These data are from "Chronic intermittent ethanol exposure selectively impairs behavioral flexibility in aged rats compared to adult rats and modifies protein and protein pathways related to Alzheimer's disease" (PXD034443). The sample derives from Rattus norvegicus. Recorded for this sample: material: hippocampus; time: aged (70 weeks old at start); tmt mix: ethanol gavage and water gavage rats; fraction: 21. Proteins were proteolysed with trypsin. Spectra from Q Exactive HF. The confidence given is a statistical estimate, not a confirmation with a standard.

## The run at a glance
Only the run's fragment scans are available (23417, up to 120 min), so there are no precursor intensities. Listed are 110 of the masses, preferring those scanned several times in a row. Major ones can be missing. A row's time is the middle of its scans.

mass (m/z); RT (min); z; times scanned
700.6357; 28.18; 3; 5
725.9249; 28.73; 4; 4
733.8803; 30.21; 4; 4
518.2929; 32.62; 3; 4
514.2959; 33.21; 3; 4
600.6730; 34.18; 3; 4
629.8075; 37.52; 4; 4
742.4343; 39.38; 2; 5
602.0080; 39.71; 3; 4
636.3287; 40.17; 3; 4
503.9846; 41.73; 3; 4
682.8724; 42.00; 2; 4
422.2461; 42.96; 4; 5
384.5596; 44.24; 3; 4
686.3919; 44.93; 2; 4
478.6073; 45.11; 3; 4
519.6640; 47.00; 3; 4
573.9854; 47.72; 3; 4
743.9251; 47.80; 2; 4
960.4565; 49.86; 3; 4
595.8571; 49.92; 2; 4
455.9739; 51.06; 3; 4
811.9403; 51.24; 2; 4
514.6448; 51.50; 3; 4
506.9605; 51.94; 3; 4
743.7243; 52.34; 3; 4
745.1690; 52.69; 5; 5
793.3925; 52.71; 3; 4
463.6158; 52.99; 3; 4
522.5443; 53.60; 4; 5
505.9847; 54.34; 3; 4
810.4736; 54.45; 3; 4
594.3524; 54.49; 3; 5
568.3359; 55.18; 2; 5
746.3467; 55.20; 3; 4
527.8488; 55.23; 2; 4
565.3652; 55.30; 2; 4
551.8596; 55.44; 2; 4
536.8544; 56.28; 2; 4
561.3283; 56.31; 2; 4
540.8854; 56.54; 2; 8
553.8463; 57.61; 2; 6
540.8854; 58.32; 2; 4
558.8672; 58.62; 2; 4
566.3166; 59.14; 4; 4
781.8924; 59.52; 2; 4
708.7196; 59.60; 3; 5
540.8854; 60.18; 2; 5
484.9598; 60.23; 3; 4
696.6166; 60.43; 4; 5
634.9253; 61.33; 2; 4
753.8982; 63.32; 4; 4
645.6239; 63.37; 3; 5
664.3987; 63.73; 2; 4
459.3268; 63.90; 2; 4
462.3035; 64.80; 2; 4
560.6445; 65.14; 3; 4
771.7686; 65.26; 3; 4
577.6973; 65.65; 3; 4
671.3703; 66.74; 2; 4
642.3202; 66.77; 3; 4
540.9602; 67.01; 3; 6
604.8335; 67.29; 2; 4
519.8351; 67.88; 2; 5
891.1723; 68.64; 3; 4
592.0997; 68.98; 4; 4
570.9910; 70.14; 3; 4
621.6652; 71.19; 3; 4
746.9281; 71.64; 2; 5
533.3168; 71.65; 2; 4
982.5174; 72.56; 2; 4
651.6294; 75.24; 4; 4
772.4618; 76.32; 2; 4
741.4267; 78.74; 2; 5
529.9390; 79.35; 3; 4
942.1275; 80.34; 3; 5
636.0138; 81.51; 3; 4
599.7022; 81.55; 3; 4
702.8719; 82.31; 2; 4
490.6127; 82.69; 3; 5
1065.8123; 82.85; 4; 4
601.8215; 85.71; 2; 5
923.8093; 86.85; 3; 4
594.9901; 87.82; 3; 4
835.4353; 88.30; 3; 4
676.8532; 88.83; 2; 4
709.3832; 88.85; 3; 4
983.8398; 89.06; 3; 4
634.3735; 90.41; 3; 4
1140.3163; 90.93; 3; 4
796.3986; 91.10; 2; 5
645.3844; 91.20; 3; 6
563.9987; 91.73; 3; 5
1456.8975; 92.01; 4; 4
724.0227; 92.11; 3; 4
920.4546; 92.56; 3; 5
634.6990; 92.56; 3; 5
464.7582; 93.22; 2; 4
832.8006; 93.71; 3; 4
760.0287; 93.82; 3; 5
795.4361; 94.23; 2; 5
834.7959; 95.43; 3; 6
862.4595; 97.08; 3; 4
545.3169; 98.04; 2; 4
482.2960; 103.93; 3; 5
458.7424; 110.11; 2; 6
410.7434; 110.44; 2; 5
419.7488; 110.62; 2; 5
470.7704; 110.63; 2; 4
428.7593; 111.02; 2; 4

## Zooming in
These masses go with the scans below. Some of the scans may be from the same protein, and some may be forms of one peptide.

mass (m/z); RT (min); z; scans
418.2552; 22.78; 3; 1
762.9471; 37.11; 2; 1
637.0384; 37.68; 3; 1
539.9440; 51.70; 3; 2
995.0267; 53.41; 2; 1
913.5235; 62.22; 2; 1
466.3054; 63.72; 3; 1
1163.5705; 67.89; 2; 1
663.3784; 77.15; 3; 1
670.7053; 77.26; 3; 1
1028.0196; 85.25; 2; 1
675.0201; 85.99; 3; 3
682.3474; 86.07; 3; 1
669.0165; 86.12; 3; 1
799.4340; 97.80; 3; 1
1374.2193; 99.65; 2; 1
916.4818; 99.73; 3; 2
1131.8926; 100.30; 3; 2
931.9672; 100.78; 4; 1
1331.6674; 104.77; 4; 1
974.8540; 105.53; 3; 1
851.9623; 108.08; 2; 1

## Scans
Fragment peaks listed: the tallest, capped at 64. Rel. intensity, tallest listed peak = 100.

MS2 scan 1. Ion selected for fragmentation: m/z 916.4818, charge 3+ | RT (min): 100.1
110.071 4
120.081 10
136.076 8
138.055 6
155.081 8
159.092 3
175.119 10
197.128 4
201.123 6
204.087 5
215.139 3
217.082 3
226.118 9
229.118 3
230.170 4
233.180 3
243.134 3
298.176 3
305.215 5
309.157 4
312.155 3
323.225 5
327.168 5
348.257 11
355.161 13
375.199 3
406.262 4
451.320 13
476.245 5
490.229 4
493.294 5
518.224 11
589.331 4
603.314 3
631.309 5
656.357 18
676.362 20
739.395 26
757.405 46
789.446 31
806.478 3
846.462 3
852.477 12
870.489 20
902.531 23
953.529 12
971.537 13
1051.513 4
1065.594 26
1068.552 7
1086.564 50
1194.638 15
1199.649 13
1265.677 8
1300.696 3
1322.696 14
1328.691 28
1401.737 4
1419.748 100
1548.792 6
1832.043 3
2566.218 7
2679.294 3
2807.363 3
Best hit: (tmtpro)-TSYTLTDLEPGAEYIISITAER
Estimated probability: 0.99
Protein: Tenascin-R (Tnr, F1LQ63)
Fragment ions: 136.076 is imm Y, 155.081 is int(PG), 175.119 is y1, 197.128 is int(TL-H2O), 201.123 is int(IS), 215.139 is int(TL), 217.082 is int(TD), 226.118 is int(PGA), 229.118 is int(DL), 243.134 is int(LE), 305.215 is cleaved tag, 355.161 is int(EPGA), 375.199 is y3, 406.262 is b1, 476.245 is y4, 493.294 is b2, 518.224 is int(PGAEY), 589.331 is y5, 631.309 is int(PGAEYI), 656.357 is b3, 676.362 is y6, 739.395 is b4-H2O, 757.405 is b4, 789.446 is y7, 852.477 is b5-H2O, 870.489 is b5, 902.531 is y8, 953.529 is b6-H2O, 971.537 is b6, 1065.594 is y9, 1068.552 is b7-H2O, 1086.564 is b7, 1194.638 is y10, 1199.649 is b8, 1265.677 is y11, 1300.696 is a9, 1322.696 is y12, 1328.691 is b9, 1401.737 is y13-H2O, 1419.748 is y13, 1548.792 is y14

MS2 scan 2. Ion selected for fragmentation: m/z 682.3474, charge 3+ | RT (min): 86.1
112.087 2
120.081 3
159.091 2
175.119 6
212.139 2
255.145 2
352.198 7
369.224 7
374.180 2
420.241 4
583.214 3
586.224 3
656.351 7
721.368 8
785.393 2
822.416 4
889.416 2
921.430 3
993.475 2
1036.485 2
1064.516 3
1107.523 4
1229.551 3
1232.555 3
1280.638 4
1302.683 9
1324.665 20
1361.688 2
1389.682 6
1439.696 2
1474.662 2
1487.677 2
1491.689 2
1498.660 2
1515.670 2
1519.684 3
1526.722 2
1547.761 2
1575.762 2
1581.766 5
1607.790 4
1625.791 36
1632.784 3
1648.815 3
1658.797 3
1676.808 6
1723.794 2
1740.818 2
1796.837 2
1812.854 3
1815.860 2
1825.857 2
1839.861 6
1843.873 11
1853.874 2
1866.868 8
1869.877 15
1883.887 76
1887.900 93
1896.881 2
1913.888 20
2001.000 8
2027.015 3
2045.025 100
Best hit: unidentified

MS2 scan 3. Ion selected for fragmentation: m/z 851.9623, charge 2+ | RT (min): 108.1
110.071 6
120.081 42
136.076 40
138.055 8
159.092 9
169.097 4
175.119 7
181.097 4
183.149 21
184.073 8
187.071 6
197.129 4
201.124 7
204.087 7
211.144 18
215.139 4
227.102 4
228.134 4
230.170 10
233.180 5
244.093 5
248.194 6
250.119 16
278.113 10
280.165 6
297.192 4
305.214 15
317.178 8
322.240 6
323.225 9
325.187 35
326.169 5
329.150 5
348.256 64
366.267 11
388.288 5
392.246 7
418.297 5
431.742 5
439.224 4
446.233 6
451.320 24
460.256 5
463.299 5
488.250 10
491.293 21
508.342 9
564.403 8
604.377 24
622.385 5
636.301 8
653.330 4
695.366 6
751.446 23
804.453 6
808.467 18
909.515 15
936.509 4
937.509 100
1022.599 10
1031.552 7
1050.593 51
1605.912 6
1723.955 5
Best hit: (tmtpro)-WLFGELPLNYF
Estimated probability: 0.99
Protein: TBC1 domain family member 24 (Tbc1d24, A0A0G2K5B0)
Fragment ions: 120.081 is imm F, 136.076 is imm Y, 159.092 is imm W, 183.149 is int(LP-CO), 187.071 is int(GE), 211.144 is int(LP), 228.134 is int(LN), 250.119 is int(NY-CO), 278.113 is int(NY), 305.214 is cleaved tag, 325.187 is int(PLN), 329.150 is y2, 463.299 is a1, 488.250 is int(PLNY), 491.293 is b1, 604.377 is b2, 636.301 is y5-NH3, 653.330 is y5, 751.446 is b3, 808.467 is b4, 909.515 is a5, 937.509 is b5, 1022.599 is a6, 1050.593 is b6

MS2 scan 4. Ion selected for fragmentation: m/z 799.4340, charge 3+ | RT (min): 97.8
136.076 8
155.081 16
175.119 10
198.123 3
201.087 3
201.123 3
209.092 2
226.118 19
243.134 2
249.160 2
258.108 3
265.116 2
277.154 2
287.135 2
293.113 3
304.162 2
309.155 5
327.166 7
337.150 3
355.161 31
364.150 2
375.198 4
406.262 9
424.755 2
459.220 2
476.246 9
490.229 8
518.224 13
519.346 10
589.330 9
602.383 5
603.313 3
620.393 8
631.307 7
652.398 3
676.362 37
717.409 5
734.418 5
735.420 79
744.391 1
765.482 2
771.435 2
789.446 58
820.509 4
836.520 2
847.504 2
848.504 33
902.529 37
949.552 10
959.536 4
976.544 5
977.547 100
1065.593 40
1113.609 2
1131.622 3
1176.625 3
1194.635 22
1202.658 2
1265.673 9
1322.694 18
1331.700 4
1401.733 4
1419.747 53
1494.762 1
Relative to scan 1, this peptide measures about 351.14 Da lighter. Shared peaks include that scan's y6, y7, y8, y9, y10, y11, y12 and y13. Moved by the same mass: scan 1's b5 to 519.346 (b2 here), b6 to 620.393 (b3 here), b7 to 735.420 (b4 here), b8 to 848.504 (b5 here), b9 to 977.547 (b6 here).
Best hit: (tmtpro)-TLTDLEPGAEYIISITAER
Estimated probability: 0.99
Protein: Tenascin-R (Tnr, F1LQ63)
Fragment ions: 136.076 is imm Y, 155.081 is int(PG), 175.119 is y1, 201.087 is int(AE), 201.123 is int(IS), 226.118 is int(PGA), 243.134 is int(LE), 249.160 is int(YI-CO), 258.108 is int(GAE), 265.116 is int(EY-CO), 277.154 is int(YI), 287.135 is y2-NH3, 293.113 is int(EY), 304.162 is y2, 355.161 is int(EPGA), 364.150 is int(AEY), 375.198 is y3, 406.262 is b1, 459.220 is y4-NH3, 476.246 is y4, 518.224 is int(PGAEY), 519.346 is b2, 589.330 is y5, 602.383 is b3-H2O, 620.393 is b3, 631.307 is int(PGAEYI), 676.362 is y6, 717.409 is b4-H2O, 735.420 is b4, 771.435 is y7-H2O, 789.446 is y7, 820.509 is a5, 848.504 is b5, 902.529 is y8, 949.552 is a6, 959.536 is b6-H2O, 977.547 is b6, 1065.593 is y9, 1113.609 is b8-H2O, 1131.622 is b8, 1176.625 is y10-H2O, 1194.635 is y10, 1202.658 is b9, 1265.673 is y11, 1322.694 is y12, 1331.700 is b10, 1401.733 is y13-H2O, 1419.747 is y13, 1494.762 is b11

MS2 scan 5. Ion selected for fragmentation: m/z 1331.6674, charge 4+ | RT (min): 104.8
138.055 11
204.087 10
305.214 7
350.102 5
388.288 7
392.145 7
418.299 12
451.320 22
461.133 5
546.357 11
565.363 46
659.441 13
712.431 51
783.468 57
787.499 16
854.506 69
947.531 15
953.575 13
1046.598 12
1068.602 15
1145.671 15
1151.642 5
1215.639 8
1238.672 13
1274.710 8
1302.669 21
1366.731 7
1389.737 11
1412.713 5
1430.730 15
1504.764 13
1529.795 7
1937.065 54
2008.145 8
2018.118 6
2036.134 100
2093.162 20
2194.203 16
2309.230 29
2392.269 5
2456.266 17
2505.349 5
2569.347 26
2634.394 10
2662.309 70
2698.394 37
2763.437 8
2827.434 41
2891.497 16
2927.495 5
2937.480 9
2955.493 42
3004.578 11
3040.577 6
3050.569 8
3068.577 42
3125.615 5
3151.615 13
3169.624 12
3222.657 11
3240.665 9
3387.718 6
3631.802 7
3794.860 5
Best hit: (tmtpro)-LQIQC(cam)VVEDDK(tmtpro)VGTDM(ox)LEEQITAFEDYVQSM(ox)DVAAFNK(tmtpro)
Estimated probability: 0.99
Protein: Elongation factor 1-beta (Eef1b2, A6IPG1)
Fragment ions: 305.214 is cleaved tag, 350.102 is int(SM(ox)D), 392.145 is int(FED), 418.299 is b1, 451.320 is y1, 546.357 is b2, 565.363 is y2, 659.441 is b3, 712.431 is y3, 783.468 is y4, 787.499 is b4, 854.506 is y5, 947.531 is b5, 953.575 is y6, 1046.598 is b6, 1068.602 is y7, 1145.671 is b7, 1151.642 is y8-CH4SO, 1215.639 is y8, 1238.672 is y9-CH4SO, 1274.710 is b8, 1302.669 is y9, 1366.731 is y10-CH4SO, 1389.737 is b9, 1412.713 is y10-H2O, 1430.730 is y10, 1504.764 is b10, 1529.795 is y11, 1937.065 is b11, 2008.145 is a12, 2018.118 is b12-H2O, 2036.134 is b12, 2093.162 is b13, 2194.203 is b14, 2309.230 is b15, 2392.269 is b16-CH4SO, 2456.266 is b16, 2505.349 is b17-CH4SO, 2569.347 is b17, 2634.394 is b18-CH4SO, 2698.394 is b18, 2763.437 is b19-CH4SO, 2827.434 is b19, 2891.497 is b20-CH4SO, 2927.495 is a20, 2937.480 is b20-H2O, 2955.493 is b20, 3004.578 is b21-CH4SO, 3040.577 is a21, 3050.569 is b21-H2O, 3068.577 is b21, 3151.615 is b22-H2O, 3169.624 is b22, 3222.657 is b23-H2O, 3240.665 is b23, 3387.718 is b24, 3631.802 is b26, 3794.860 is b27

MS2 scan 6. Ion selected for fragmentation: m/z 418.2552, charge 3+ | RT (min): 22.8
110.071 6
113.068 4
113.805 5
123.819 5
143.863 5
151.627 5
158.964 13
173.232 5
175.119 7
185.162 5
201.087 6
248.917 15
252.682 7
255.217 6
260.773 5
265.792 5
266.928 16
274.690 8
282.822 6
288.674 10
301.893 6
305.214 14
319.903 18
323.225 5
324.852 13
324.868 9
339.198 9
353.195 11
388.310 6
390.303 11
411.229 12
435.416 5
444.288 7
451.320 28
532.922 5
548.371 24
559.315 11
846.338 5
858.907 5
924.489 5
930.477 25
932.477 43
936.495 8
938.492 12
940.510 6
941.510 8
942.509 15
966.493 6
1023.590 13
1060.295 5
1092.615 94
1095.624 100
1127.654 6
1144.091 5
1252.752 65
Best hit: none found

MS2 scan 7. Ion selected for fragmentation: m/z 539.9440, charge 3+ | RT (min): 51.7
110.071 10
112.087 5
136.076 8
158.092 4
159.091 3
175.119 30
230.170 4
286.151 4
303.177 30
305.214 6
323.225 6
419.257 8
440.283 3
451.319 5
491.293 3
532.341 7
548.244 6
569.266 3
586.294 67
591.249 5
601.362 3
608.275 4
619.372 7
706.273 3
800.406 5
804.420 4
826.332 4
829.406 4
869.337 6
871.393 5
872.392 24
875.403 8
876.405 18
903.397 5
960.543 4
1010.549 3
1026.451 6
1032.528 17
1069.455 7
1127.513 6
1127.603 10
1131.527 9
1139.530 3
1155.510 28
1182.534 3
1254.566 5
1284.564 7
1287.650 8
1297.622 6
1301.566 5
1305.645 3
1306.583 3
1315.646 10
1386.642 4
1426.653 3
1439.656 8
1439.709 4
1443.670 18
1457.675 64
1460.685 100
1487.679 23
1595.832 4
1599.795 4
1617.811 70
Best hit: (tmtpro)-NLSIYDGPEQR + a sodium ion in place of a proton (+21.982 Da) (site open)
Estimated probability: 0.90
Protein: Electron transfer flavoprotein-ubiquinone oxidoreductase, mitochondrial (Etfdh, Q6UPE1)
Fragment ions: 112.087 is imm R-NH3, 136.076 is imm Y, 158.092 is y1-NH3, 175.119 is y1, 286.151 is y2-NH3, 303.177 is y2, 305.214 is cleaved tag, 419.257 is b1, 532.341 is b2, 569.266 is y5-NH3, 586.294 is y5, 601.362 is b3-H2O, 619.372 is b3, 706.273 is y6-NH3, 869.337 is y7-NH3, 1032.528 is b6, 1069.455 is y9-NH3, 1182.534 is y10-NH3, 1287.650 is a9, 1315.646 is b9, 1617.811 is p

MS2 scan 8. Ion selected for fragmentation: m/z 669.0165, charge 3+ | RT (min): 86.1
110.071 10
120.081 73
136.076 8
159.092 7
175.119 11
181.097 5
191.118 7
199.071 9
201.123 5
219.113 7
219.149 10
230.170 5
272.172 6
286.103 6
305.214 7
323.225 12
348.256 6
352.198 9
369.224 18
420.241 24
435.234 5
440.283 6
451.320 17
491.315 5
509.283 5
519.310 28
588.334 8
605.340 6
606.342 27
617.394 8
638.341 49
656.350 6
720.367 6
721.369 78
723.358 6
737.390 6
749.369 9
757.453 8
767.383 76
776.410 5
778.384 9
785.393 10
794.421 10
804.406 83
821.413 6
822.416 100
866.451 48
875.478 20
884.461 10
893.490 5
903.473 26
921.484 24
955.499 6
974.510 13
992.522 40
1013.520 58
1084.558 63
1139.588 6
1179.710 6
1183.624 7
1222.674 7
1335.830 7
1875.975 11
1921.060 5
Best hit: not identified

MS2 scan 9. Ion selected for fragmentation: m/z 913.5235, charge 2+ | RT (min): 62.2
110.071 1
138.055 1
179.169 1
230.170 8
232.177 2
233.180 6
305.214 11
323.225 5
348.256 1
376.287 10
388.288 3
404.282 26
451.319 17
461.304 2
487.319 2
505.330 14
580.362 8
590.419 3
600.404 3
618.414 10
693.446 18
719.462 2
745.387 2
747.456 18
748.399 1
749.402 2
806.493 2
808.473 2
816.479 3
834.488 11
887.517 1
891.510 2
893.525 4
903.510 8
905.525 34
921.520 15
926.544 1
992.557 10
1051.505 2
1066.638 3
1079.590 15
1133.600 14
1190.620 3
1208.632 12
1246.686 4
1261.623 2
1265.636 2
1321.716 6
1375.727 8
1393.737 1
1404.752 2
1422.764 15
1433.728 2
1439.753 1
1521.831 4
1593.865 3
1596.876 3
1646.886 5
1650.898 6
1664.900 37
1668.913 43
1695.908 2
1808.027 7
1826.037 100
Best hit: (tmtpro)-VTIESSPDLEK(tmtpro)
Estimated probability: 0.99
Protein: Microtubule-associated protein 7 (Map7, A0ABK0L9L9)
Fragment ions: 305.214 is cleaved tag, 376.287 is a1, 404.282 is b1, 451.319 is y1, 487.319 is b2-H2O, 505.330 is b2, 580.362 is y2, 590.419 is a3, 600.404 is b3-H2O, 618.414 is b3, 693.446 is y3, 719.462 is a4, 747.456 is b4, 806.493 is a5, 808.473 is y4, 816.479 is b5-H2O, 834.488 is b5, 887.517 is y5-H2O, 893.525 is a6, 903.510 is b6-H2O, 905.525 is y5, 921.520 is b6, 992.557 is y6, 1079.590 is y7, 1133.600 is b8, 1190.620 is y8-H2O, 1208.632 is y8, 1246.686 is b9, 1321.716 is y9, 1375.727 is b10, 1404.752 is y10-H2O, 1422.764 is y10, 1826.037 is p

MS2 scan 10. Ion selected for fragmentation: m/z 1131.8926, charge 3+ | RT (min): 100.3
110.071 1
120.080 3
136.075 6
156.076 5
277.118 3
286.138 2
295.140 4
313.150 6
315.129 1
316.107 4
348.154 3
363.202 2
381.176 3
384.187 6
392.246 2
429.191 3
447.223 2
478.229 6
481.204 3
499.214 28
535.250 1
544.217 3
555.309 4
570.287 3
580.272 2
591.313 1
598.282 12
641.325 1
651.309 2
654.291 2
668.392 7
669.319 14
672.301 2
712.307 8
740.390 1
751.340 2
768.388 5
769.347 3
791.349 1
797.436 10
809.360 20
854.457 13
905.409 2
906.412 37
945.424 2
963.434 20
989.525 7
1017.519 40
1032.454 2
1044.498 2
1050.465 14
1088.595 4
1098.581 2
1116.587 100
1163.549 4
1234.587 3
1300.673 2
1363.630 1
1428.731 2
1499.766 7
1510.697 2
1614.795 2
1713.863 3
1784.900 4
Best hit: (tmtpro)-SYIEGYVPSQADVAVFEAISGPPPADLC(cam)H
Estimated probability: 0.99
Protein: Elongation factor 1-beta (Eef1b2, A6IPG1)
Fragment ions: 110.071 is imm H, 120.080 is imm F, 136.075 is imm Y, 156.076 is y1, 277.118 is int(FE), 286.138 is int(ADV), 295.140 is int(PSQ-H2O), 313.150 is int(PSQ), 315.129 is int(QAD), 316.107 is y2, 348.154 is int(FEA), 363.202 is int(PPPA), 381.176 is int(PPAD), 384.187 is int(PSQA), 392.246 is b1, 429.191 is y3, 447.223 is int(YVPS), 478.229 is int(PPPAD), 499.214 is int(PSQAD), 544.217 is y4, 555.309 is b2, 591.313 is int(PPPADL), 598.282 is int(PSQADV), 654.291 is int(PPADLC(cam)), 668.392 is b3, 712.307 is y6, 791.349 is y7-H2O, 797.436 is b4, 809.360 is y7, 854.457 is b5, 906.412 is y8, 945.424 is y9-H2O, 963.434 is y9, 989.525 is a6, 1017.519 is b6, 1032.454 is y10-H2O, 1050.465 is y10, 1088.595 is a7, 1098.581 is b7-H2O, 1116.587 is b7, 1163.549 is y11, 1234.587 is y12, 1300.673 is b9, 1363.630 is y13, 1428.731 is b10, 1499.766 is b11, 1510.697 is y14, 1614.795 is b12, 1713.863 is b13, 1784.900 is b14

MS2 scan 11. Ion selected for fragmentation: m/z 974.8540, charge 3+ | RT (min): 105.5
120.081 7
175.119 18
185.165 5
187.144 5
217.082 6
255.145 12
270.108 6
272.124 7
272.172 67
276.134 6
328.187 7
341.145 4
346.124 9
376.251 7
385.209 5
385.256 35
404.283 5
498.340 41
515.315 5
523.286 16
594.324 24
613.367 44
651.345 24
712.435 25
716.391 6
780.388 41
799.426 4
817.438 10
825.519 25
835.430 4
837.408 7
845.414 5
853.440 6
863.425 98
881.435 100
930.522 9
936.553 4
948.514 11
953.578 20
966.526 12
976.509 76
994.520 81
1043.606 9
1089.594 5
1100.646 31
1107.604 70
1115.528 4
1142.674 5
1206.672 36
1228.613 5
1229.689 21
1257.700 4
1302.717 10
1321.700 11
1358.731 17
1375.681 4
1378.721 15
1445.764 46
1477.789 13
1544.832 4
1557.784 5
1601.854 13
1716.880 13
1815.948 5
Best hit: (tmtpro)-AM(ox)AGETILVDGVSEEFQLVDLLPR
Estimated probability: 0.99
Protein: Tenascin-R (Tnr, F1LQ63)
Fragment ions: 120.081 is imm F, 175.119 is y1, 217.082 is int(SE), 255.145 is y2-NH3, 272.124 is int(VDG), 272.172 is y2, 276.134 is int(FQ), 328.187 is int(LVD), 346.124 is int(SEE), 376.251 is b1, 385.209 is int(LVDG), 385.256 is y3, 498.340 is y4, 523.286 is b2, 594.324 is b3, 613.367 is y5, 651.345 is b4, 712.435 is y6, 716.391 is b5-CH4SO, 780.388 is b5, 817.438 is b6-CH4SO, 825.519 is y7, 853.440 is a6, 863.425 is b6-H2O, 881.435 is b6, 930.522 is b7-CH4SO, 936.553 is y8-NH3, 953.578 is y8, 966.526 is a7, 976.509 is b7-H2O, 994.520 is b7, 1043.606 is b8-CH4SO, 1089.594 is b8-H2O, 1100.646 is y9, 1107.604 is b8, 1142.674 is b9-CH4SO, 1206.672 is b9, 1229.689 is y10, 1257.700 is b10-CH4SO, 1321.700 is b10, 1358.731 is y11, 1378.721 is b11, 1445.764 is y12, 1477.789 is b12, 1544.832 is y13, 1601.854 is y14, 1716.880 is y15, 1815.948 is y16

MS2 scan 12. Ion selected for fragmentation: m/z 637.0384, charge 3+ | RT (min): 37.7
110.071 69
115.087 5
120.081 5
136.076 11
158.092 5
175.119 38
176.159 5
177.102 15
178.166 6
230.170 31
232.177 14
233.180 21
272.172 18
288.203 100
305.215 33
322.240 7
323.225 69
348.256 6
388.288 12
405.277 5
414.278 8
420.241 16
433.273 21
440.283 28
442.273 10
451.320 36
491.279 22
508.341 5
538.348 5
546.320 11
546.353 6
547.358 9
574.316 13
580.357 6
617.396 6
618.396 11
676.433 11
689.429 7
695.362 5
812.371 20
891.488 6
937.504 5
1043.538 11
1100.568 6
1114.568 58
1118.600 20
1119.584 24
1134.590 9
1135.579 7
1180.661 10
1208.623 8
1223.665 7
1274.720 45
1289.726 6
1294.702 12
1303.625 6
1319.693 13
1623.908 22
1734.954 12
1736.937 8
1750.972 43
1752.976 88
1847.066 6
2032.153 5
Best hit: (tmtpro)-QLAAEQEK(tmtpro)DIR
Estimated probability: 0.95
Protein: Electron transfer flavoprotein-ubiquinone oxidoreductase, mitochondrial (Etfdh, Q6UPE1)
Fragment ions: 158.092 is y1-NH3, 175.119 is y1, 288.203 is y2, 305.215 is cleaved tag, 405.277 is a1, 433.273 is b1, 546.353 is b2, 617.396 is b3

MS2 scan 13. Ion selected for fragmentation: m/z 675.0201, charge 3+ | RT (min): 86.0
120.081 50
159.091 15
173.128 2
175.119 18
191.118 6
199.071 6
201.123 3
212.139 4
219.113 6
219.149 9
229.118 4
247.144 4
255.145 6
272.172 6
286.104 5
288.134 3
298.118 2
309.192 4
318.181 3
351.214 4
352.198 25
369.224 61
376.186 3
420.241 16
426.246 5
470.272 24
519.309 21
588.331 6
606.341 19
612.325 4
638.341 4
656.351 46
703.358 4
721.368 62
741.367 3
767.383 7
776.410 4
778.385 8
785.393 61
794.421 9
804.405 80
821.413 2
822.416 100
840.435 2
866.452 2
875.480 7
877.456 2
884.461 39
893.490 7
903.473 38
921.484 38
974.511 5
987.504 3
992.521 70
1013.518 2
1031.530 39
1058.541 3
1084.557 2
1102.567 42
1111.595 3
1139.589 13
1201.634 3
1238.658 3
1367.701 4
Best hit: (tmtpro)-DVSDTVAFVEWTPPR
Estimated probability: 0.99
Protein: Tenascin-R (Tnr, F1LQ63)
Fragment ions: 120.081 is imm F, 159.091 is imm W, 173.128 is int(TV-CO), 175.119 is y1, 191.118 is int(AF-CO), 201.123 is int(TV), 219.113 is int(AF), 219.149 is int(FV-CO), 229.118 is int(VE), 247.144 is int(FV), 255.145 is y2-NH3, 272.172 is y2, 288.134 is int(WT), 318.181 is int(VAF), 351.214 is y3-H2O, 352.198 is y3-NH3, 369.224 is y3, 376.186 is int(FVE), 420.241 is b1, 470.272 is y4, 519.309 is b2, 588.331 is b3-H2O, 606.341 is b3, 638.341 is y5-H2O, 656.351 is y5, 703.358 is b4-H2O, 721.368 is b4, 767.383 is y6-H2O, 785.393 is y6, 794.421 is a5, 804.405 is b5-H2O, 822.416 is b5, 866.452 is y7-H2O, 884.461 is y7, 893.490 is a6, 903.473 is b6-H2O, 921.484 is b6, 974.511 is b7-H2O, 992.521 is b7, 1013.518 is y8-H2O, 1031.530 is y8, 1084.557 is y9-H2O, 1102.567 is y9, 1111.595 is a8, 1139.589 is b8, 1201.634 is y10, 1238.658 is b9, 1367.701 is b10

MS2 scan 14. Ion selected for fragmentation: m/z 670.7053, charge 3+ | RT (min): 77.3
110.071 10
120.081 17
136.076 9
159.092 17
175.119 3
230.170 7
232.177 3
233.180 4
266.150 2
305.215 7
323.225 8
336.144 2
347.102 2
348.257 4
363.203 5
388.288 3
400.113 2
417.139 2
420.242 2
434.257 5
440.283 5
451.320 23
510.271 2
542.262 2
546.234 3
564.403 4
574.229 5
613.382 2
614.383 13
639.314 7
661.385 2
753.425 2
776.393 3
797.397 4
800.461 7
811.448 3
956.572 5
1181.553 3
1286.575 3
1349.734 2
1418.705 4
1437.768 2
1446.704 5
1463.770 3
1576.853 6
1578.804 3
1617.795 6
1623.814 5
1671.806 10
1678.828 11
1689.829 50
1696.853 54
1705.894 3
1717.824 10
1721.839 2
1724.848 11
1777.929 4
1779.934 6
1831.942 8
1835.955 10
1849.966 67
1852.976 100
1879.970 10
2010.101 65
Best hit: none found

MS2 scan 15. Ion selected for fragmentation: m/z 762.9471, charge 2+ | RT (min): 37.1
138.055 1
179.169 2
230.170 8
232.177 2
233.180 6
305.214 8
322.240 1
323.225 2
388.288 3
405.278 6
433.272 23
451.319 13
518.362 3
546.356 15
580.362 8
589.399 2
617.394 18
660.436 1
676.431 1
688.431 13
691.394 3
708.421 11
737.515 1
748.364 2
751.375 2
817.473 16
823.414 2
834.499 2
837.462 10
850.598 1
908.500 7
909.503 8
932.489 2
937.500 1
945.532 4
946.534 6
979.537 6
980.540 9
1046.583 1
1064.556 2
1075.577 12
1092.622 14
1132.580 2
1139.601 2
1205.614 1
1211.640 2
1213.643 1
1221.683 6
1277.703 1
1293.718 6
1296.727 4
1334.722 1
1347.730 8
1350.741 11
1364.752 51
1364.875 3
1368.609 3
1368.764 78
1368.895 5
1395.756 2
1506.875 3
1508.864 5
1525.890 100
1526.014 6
Compared with scan 12, the neutral mass is about 384.21 Da lighter. Recurring here: scan 12's b1, b2 and b3.
Best hit: (tmtpro)-QLAAEQEK(tmtpro)
Estimated probability: 0.99
Protein: Electron transfer flavoprotein-ubiquinone oxidoreductase, mitochondrial (Etfdh, Q6UPE1)
Fragment ions: 305.214 is cleaved tag, 405.278 is a1, 433.272 is b1, 451.319 is y1, 518.362 is a2, 546.356 is b2, 580.362 is y2, 589.399 is a3, 617.394 is b3, 660.436 is a4, 688.431 is b4, 691.394 is y3-NH3, 708.421 is y3, 817.473 is b5, 837.462 is y4, 908.500 is y5, 945.532 is b6, 979.537 is y6, 1092.622 is y7

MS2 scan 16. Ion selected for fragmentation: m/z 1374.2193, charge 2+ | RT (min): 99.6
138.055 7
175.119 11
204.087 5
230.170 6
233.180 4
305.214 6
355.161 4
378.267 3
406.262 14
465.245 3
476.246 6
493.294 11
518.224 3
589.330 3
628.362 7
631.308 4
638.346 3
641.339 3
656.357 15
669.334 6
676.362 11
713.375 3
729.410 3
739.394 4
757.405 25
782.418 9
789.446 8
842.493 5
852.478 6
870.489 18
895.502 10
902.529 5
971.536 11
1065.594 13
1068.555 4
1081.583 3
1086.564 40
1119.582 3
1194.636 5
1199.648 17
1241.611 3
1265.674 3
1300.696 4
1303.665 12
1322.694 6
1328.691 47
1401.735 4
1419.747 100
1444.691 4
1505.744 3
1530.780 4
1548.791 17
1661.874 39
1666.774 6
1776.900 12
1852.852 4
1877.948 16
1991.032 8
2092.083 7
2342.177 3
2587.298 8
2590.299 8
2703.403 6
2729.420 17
Same neutral mass as scan 1, at another charge and at about the same time. Recurring here: scan 1's y7, y8, y9, y10, y11, y12, y13 and y14.
Best hit: (tmtpro)-TSYTLTDLEPGAEYIISITAER
Estimated probability: 0.99
Protein: Tenascin-R (Tnr, F1LQ63)
Fragment ions: 175.119 is y1, 305.214 is cleaved tag, 355.161 is int(EPGA), 378.267 is a1, 406.262 is b1, 476.246 is y4, 493.294 is b2, 518.224 is int(PGAEY), 589.330 is y5, 628.362 is a3, 631.308 is int(PGAEYI), 638.346 is b3-H2O, 656.357 is b3, 676.362 is y6, 729.410 is a4, 739.394 is b4-H2O, 757.405 is b4, 789.446 is y7, 842.493 is a5, 852.478 is b5-H2O, 870.489 is b5, 902.529 is y8, 971.536 is b6, 1065.594 is y9, 1068.555 is b7-H2O, 1086.564 is b7, 1194.636 is y10, 1199.648 is b8, 1265.674 is y11, 1300.696 is a9, 1322.694 is y12, 1328.691 is b9, 1401.735 is y13-H2O, 1419.747 is y13, 1530.780 is y14-H2O, 1548.791 is y14, 1661.874 is y15, 1776.900 is y16, 1877.948 is y17, 1991.032 is y18, 2092.083 is y19, 2342.177 is y21

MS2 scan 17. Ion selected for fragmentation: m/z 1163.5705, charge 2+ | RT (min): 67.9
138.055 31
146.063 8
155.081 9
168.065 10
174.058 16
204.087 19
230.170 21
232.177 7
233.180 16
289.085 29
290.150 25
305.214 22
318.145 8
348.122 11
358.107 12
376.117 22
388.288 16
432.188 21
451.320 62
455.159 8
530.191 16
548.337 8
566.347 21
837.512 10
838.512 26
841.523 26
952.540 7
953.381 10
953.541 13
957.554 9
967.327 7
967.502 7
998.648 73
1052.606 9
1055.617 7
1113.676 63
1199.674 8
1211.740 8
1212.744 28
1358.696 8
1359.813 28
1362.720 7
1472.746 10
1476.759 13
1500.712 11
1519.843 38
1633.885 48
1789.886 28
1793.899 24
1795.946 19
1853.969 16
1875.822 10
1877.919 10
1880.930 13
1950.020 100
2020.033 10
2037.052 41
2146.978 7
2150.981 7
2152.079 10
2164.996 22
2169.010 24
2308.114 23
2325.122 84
Best hit: (ac)-MDSPGYNC(cam)FVDK(tmtpro)DK(tmtpro)
Estimated probability: 0.99
Protein: TBC1 domain family member 24 (Tbc1d24, A0A0G2K5B0)
Fragment ions: 146.063 is a1, 155.081 is int(PG), 174.058 is b1, 289.085 is b2, 305.214 is cleaved tag, 318.145 is int(PGY), 348.122 is a3, 358.107 is b3-H2O, 376.117 is b3, 432.188 is int(PGYN), 451.320 is y1, 455.159 is b4-H2O, 530.191 is b5, 548.337 is y2-H2O, 566.347 is y2, 967.327 is b8, 967.502 is y11-NH3^2, 998.648 is y3, 1113.676 is y4, 1212.744 is y5, 1359.813 is y6, 1519.843 is y7, 1633.885 is y8, 1853.969 is y10, 1875.822 is b13, 2020.033 is y12-H2O

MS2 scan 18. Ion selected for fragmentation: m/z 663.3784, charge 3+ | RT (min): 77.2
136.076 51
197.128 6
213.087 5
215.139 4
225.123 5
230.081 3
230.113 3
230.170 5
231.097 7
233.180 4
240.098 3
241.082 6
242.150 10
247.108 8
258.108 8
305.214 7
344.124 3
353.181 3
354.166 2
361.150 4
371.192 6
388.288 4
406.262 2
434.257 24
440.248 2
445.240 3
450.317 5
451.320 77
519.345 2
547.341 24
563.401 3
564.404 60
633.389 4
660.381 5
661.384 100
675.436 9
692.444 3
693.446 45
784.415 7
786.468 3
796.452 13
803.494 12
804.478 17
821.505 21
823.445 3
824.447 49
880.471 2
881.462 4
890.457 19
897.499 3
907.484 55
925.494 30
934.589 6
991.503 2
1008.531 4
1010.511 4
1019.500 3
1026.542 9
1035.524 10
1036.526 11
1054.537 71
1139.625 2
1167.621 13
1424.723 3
Best hit: (tmtpro)-ELNYTELQELK(tmtpro)
Estimated probability: 0.99
Protein: TBC1 domain family member 24 (Tbc1d24, A0A0G2K5B0)
Fragment ions: 136.076 is imm Y, 213.087 is int(TE-H2O), 230.113 is int(QE-CO), 231.097 is int(TE), 240.098 is int(QE-H2O), 242.150 is int(LQ), 258.108 is int(QE), 305.214 is cleaved tag, 353.181 is int(ELQ-H2O), 371.192 is int(ELQ), 406.262 is a1, 434.257 is b1, 451.320 is y1, 519.345 is a2, 547.341 is b2, 564.404 is y2, 633.389 is a3, 661.384 is b3, 675.436 is y3-H2O, 693.446 is y3, 796.452 is a4, 803.494 is y4-H2O, 804.478 is y4-NH3, 821.505 is y4, 824.447 is b4, 897.499 is a5, 907.484 is b5-H2O, 925.494 is b5, 934.589 is y5, 1026.542 is a6, 1036.526 is b6-H2O, 1054.537 is b6, 1139.625 is a7, 1167.621 is b7, 1424.723 is b9

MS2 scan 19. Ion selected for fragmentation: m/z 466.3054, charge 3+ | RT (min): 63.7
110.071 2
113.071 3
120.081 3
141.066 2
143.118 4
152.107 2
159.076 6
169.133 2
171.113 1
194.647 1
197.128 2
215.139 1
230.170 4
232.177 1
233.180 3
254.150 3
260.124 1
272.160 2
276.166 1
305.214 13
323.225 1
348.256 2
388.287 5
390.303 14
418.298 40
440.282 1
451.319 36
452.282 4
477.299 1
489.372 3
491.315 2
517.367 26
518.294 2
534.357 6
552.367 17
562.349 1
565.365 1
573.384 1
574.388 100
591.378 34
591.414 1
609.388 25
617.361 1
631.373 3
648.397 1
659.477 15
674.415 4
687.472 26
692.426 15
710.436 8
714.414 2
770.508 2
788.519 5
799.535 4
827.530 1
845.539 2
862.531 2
Best hit: (tmtpro)-LVGLTGTK(tmtpro)
Estimated probability: 0.99
Protein: Similar to SCO cytochrome oxidase deficient homolog 1 (Yeast) (Predicted) (Sco1, A6HFH6)
Fragment ions: 141.066 is int(TG-H2O), 143.118 is int(GL-CO), 159.076 is int(TG), 171.113 is int(GL), 197.128 is int(LT-H2O), 215.139 is int(LT), 254.150 is int(GLT-H2O), 260.124 is int(TGT), 272.160 is int(GLT), 305.214 is cleaved tag, 390.303 is a1, 418.298 is b1, 451.319 is y1, 489.372 is a2, 517.367 is b2, 534.357 is y2-H2O, 552.367 is y2, 574.388 is b3, 591.378 is y3-H2O, 609.388 is y3, 659.477 is a4, 687.472 is b4, 692.426 is y4-H2O, 710.436 is y4, 770.508 is b5-H2O, 788.519 is b5, 827.530 is b6-H2O, 845.539 is b6, 862.531 is y6-H2O

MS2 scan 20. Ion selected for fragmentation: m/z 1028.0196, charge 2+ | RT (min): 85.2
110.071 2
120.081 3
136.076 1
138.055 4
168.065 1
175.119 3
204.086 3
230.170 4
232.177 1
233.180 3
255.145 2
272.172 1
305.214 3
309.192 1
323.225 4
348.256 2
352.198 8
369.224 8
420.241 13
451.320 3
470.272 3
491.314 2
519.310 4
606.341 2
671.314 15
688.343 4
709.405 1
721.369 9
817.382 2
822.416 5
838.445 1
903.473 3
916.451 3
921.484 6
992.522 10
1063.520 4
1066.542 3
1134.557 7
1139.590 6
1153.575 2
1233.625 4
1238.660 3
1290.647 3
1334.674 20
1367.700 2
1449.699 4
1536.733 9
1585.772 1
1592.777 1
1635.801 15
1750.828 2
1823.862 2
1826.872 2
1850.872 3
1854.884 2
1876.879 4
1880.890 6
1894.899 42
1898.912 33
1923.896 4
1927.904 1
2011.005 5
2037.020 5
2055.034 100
Relative to scan 13, the neutral mass is about 31.99 Da heavier. The peaks in common include that scan's b7, b8, b9, b10, y1, y2, y3 and y4. Shifted by that mass: scan 13's y5 to 688.343, y6 to 817.382, y7 to 916.451, y8 to 1063.520, y9 to 1134.557.
Best hit: (tmtpro)-DVSDTVAFVEW(diox)TPPR
Estimated probability: 0.90
Protein: Tenascin-R (Tnr, F1LQ63)
Fragment ions: 120.081 is imm F, 175.119 is y1, 255.145 is y2-NH3, 272.172 is y2, 305.214 is cleaved tag, 352.198 is y3-NH3, 369.224 is y3, 420.241 is b1, 470.272 is y4, 491.314 is a2, 519.310 is b2, 606.341 is b3, 671.314 is y5-NH3, 688.343 is y5, 721.369 is b4, 817.382 is y6, 822.416 is b5, 903.473 is b6-H2O, 916.451 is y7, 921.484 is b6, 992.522 is b7, 1063.520 is y8, 1134.557 is y9, 1139.590 is b8, 1233.625 is y10, 1238.660 is b9, 1334.674 is y11, 1367.700 is b10, 1449.699 is y12, 1536.733 is y13, 1585.772 is b11, 1635.801 is y14, 2055.034 is p

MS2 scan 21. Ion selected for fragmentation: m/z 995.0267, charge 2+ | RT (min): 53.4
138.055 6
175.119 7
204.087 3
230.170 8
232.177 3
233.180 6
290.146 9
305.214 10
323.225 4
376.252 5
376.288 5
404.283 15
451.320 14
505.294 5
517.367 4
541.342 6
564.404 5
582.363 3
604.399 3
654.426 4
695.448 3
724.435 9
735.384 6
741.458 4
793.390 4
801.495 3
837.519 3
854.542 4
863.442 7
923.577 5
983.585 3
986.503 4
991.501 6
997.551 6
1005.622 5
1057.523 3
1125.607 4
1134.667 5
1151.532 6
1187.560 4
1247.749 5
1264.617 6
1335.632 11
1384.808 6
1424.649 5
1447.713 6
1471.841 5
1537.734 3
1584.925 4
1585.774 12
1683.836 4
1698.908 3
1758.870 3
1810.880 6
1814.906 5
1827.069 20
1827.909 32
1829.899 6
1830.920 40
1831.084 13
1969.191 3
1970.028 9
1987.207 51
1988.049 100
Best hit: (tmtpro)-AETEQQC(cam)LC(cam)LK(tmtpro) at M+1
Estimated probability: 0.99
Protein: GRIP and coiled-coil domain-containing protein 2 (Gcc2, D3ZZL9)
Fragment ions: 305.214 is cleaved tag, 376.252 is b1, 451.320 is y1, 505.294 is b2, 564.404 is y2, 724.435 is y3, 735.384 is b4, 837.519 is y4, 863.442 is b5, 991.501 is b6, 997.551 is y5, 1125.607 is y6, 1151.532 is b7, 1264.617 is b8, 1424.649 is b9, 1537.734 is b10, 1988.049 is p

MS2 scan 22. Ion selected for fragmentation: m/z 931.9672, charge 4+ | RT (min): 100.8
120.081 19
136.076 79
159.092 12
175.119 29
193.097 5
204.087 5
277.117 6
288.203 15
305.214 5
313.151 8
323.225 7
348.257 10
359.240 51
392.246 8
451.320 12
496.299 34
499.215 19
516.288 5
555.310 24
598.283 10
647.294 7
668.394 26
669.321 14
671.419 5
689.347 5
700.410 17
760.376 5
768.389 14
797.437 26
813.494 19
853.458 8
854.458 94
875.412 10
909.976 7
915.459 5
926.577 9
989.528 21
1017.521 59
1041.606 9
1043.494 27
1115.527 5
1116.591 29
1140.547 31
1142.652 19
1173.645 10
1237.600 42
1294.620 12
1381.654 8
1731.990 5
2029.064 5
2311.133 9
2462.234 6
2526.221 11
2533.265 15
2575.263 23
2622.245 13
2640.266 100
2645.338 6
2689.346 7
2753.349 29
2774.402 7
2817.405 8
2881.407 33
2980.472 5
Compared with scan 10, this peptide measures about 331.18 Da heavier. The peaks in common include that scan's b1, b2, b3, b4, b5, b6 and b7. Shifted by that mass: scan 10's y2 to 647.294 (y5 here), y3 to 760.376 (y6 here), y4 to 875.412 (y7 here), y6 to 1043.494 (y9 here), y7 to 1140.547 (y10 here).
Best hit: (tmtpro)-SYIEGYVPSQADVAVFEAISGPPPADLC(triox)HALR
Estimated probability: 0.90
Protein: Elongation factor 1-beta (Eef1b2, A6IPG1)
Fragment ions: 120.081 is imm F, 136.076 is imm Y, 175.119 is y1, 277.117 is int(FE), 288.203 is y2, 305.214 is cleaved tag, 313.151 is int(PSQ), 359.240 is y3, 392.246 is b1, 496.299 is y4, 499.215 is int(PSQAD), 555.310 is b2, 598.283 is int(PSQADV), 647.294 is y5, 668.394 is b3, 760.376 is y6, 797.437 is b4, 854.458 is b5, 875.412 is y7, 989.528 is a6, 1017.521 is b6, 1043.494 is y9, 1116.591 is b7, 1140.547 is y10, 1237.600 is y11, 1294.620 is y12, 1381.654 is y13

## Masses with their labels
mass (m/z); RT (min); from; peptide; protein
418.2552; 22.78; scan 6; not assigned; -
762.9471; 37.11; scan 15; (tmtpro)-QLAAEQEK(tmtpro); Etfdh
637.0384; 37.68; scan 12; (tmtpro)-QLAAEQEK(tmtpro)DIR; Etfdh
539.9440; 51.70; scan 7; (tmtpro)-NLSIYDGPEQR plus a sodium ion in place of a proton (+21.982 Da), site not determined; Etfdh
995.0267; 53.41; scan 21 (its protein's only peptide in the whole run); (tmtpro)-AETEQQC(cam)LC(cam)LK(tmtpro) at M+1; Gcc2 (rests on one peptide)
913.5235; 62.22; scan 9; (tmtpro)-VTIESSPDLEK(tmtpro); Map7
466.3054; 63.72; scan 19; (tmtpro)-LVGLTGTK(tmtpro); Sco1
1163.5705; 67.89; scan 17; (ac)-MDSPGYNC(cam)FVDK(tmtpro)DK(tmtpro); Tbc1d24
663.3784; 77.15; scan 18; (tmtpro)-ELNYTELQELK(tmtpro); Tbc1d24
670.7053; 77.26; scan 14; not assigned; -
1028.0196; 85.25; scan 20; (tmtpro)-DVSDTVAFVEW(diox)TPPR; Tnr
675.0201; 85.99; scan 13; (tmtpro)-DVSDTVAFVEWTPPR; Tnr
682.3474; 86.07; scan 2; not assigned; -
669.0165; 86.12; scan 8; not assigned; -
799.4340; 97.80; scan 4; (tmtpro)-TLTDLEPGAEYIISITAER; Tnr
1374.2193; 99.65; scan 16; (tmtpro)-TSYTLTDLEPGAEYIISITAER; Tnr
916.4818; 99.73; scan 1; (tmtpro)-TSYTLTDLEPGAEYIISITAER; Tnr
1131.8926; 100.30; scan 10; (tmtpro)-SYIEGYVPSQADVAVFEAISGPPPADLC(cam)H; Eef1b2
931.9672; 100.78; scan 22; (tmtpro)-SYIEGYVPSQADVAVFEAISGPPPADLC(triox)HALR; Eef1b2
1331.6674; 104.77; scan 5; (tmtpro)-LQIQC(cam)VVEDDK(tmtpro)VGTDM(ox)LEEQITAFEDYVQSM(ox)DVAAFNK(tmtpro); Eef1b2
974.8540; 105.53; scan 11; (tmtpro)-AM(ox)AGETILVDGVSEEFQLVDLLPR; Tnr
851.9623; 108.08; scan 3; (tmtpro)-WLFGELPLNYF; Tbc1d24

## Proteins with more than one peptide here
- Scans 1, 4, 11, 13, 16 and 20: 4 peptides of Tenascin-R (Tnr, F1LQ63). These scans cover residues 514-528, 737-758 and 991-1014 of its 1358 residues.
- Scans 3, 17 and 18: 3 peptides of TBC1 domain family member 24 (Tbc1d24, A0A0G2K5B0). These scans cover residues 1-14, 26-36 and 215-225 of its 562 residues.
- Scans 5, 10 and 22: 3 peptides of Elongation factor 1-beta (Eef1b2, A6IPG1). These scans cover residues 23-54 and 187-224 of its 225 residues.
- Scans 7, 12 and 15: 3 peptides of Electron transfer flavoprotein-ubiquinone oxidoreductase, mitochondrial (Etfdh, Q6UPE1). These scans cover residues 88-98 and 548-558 of its 616 residues.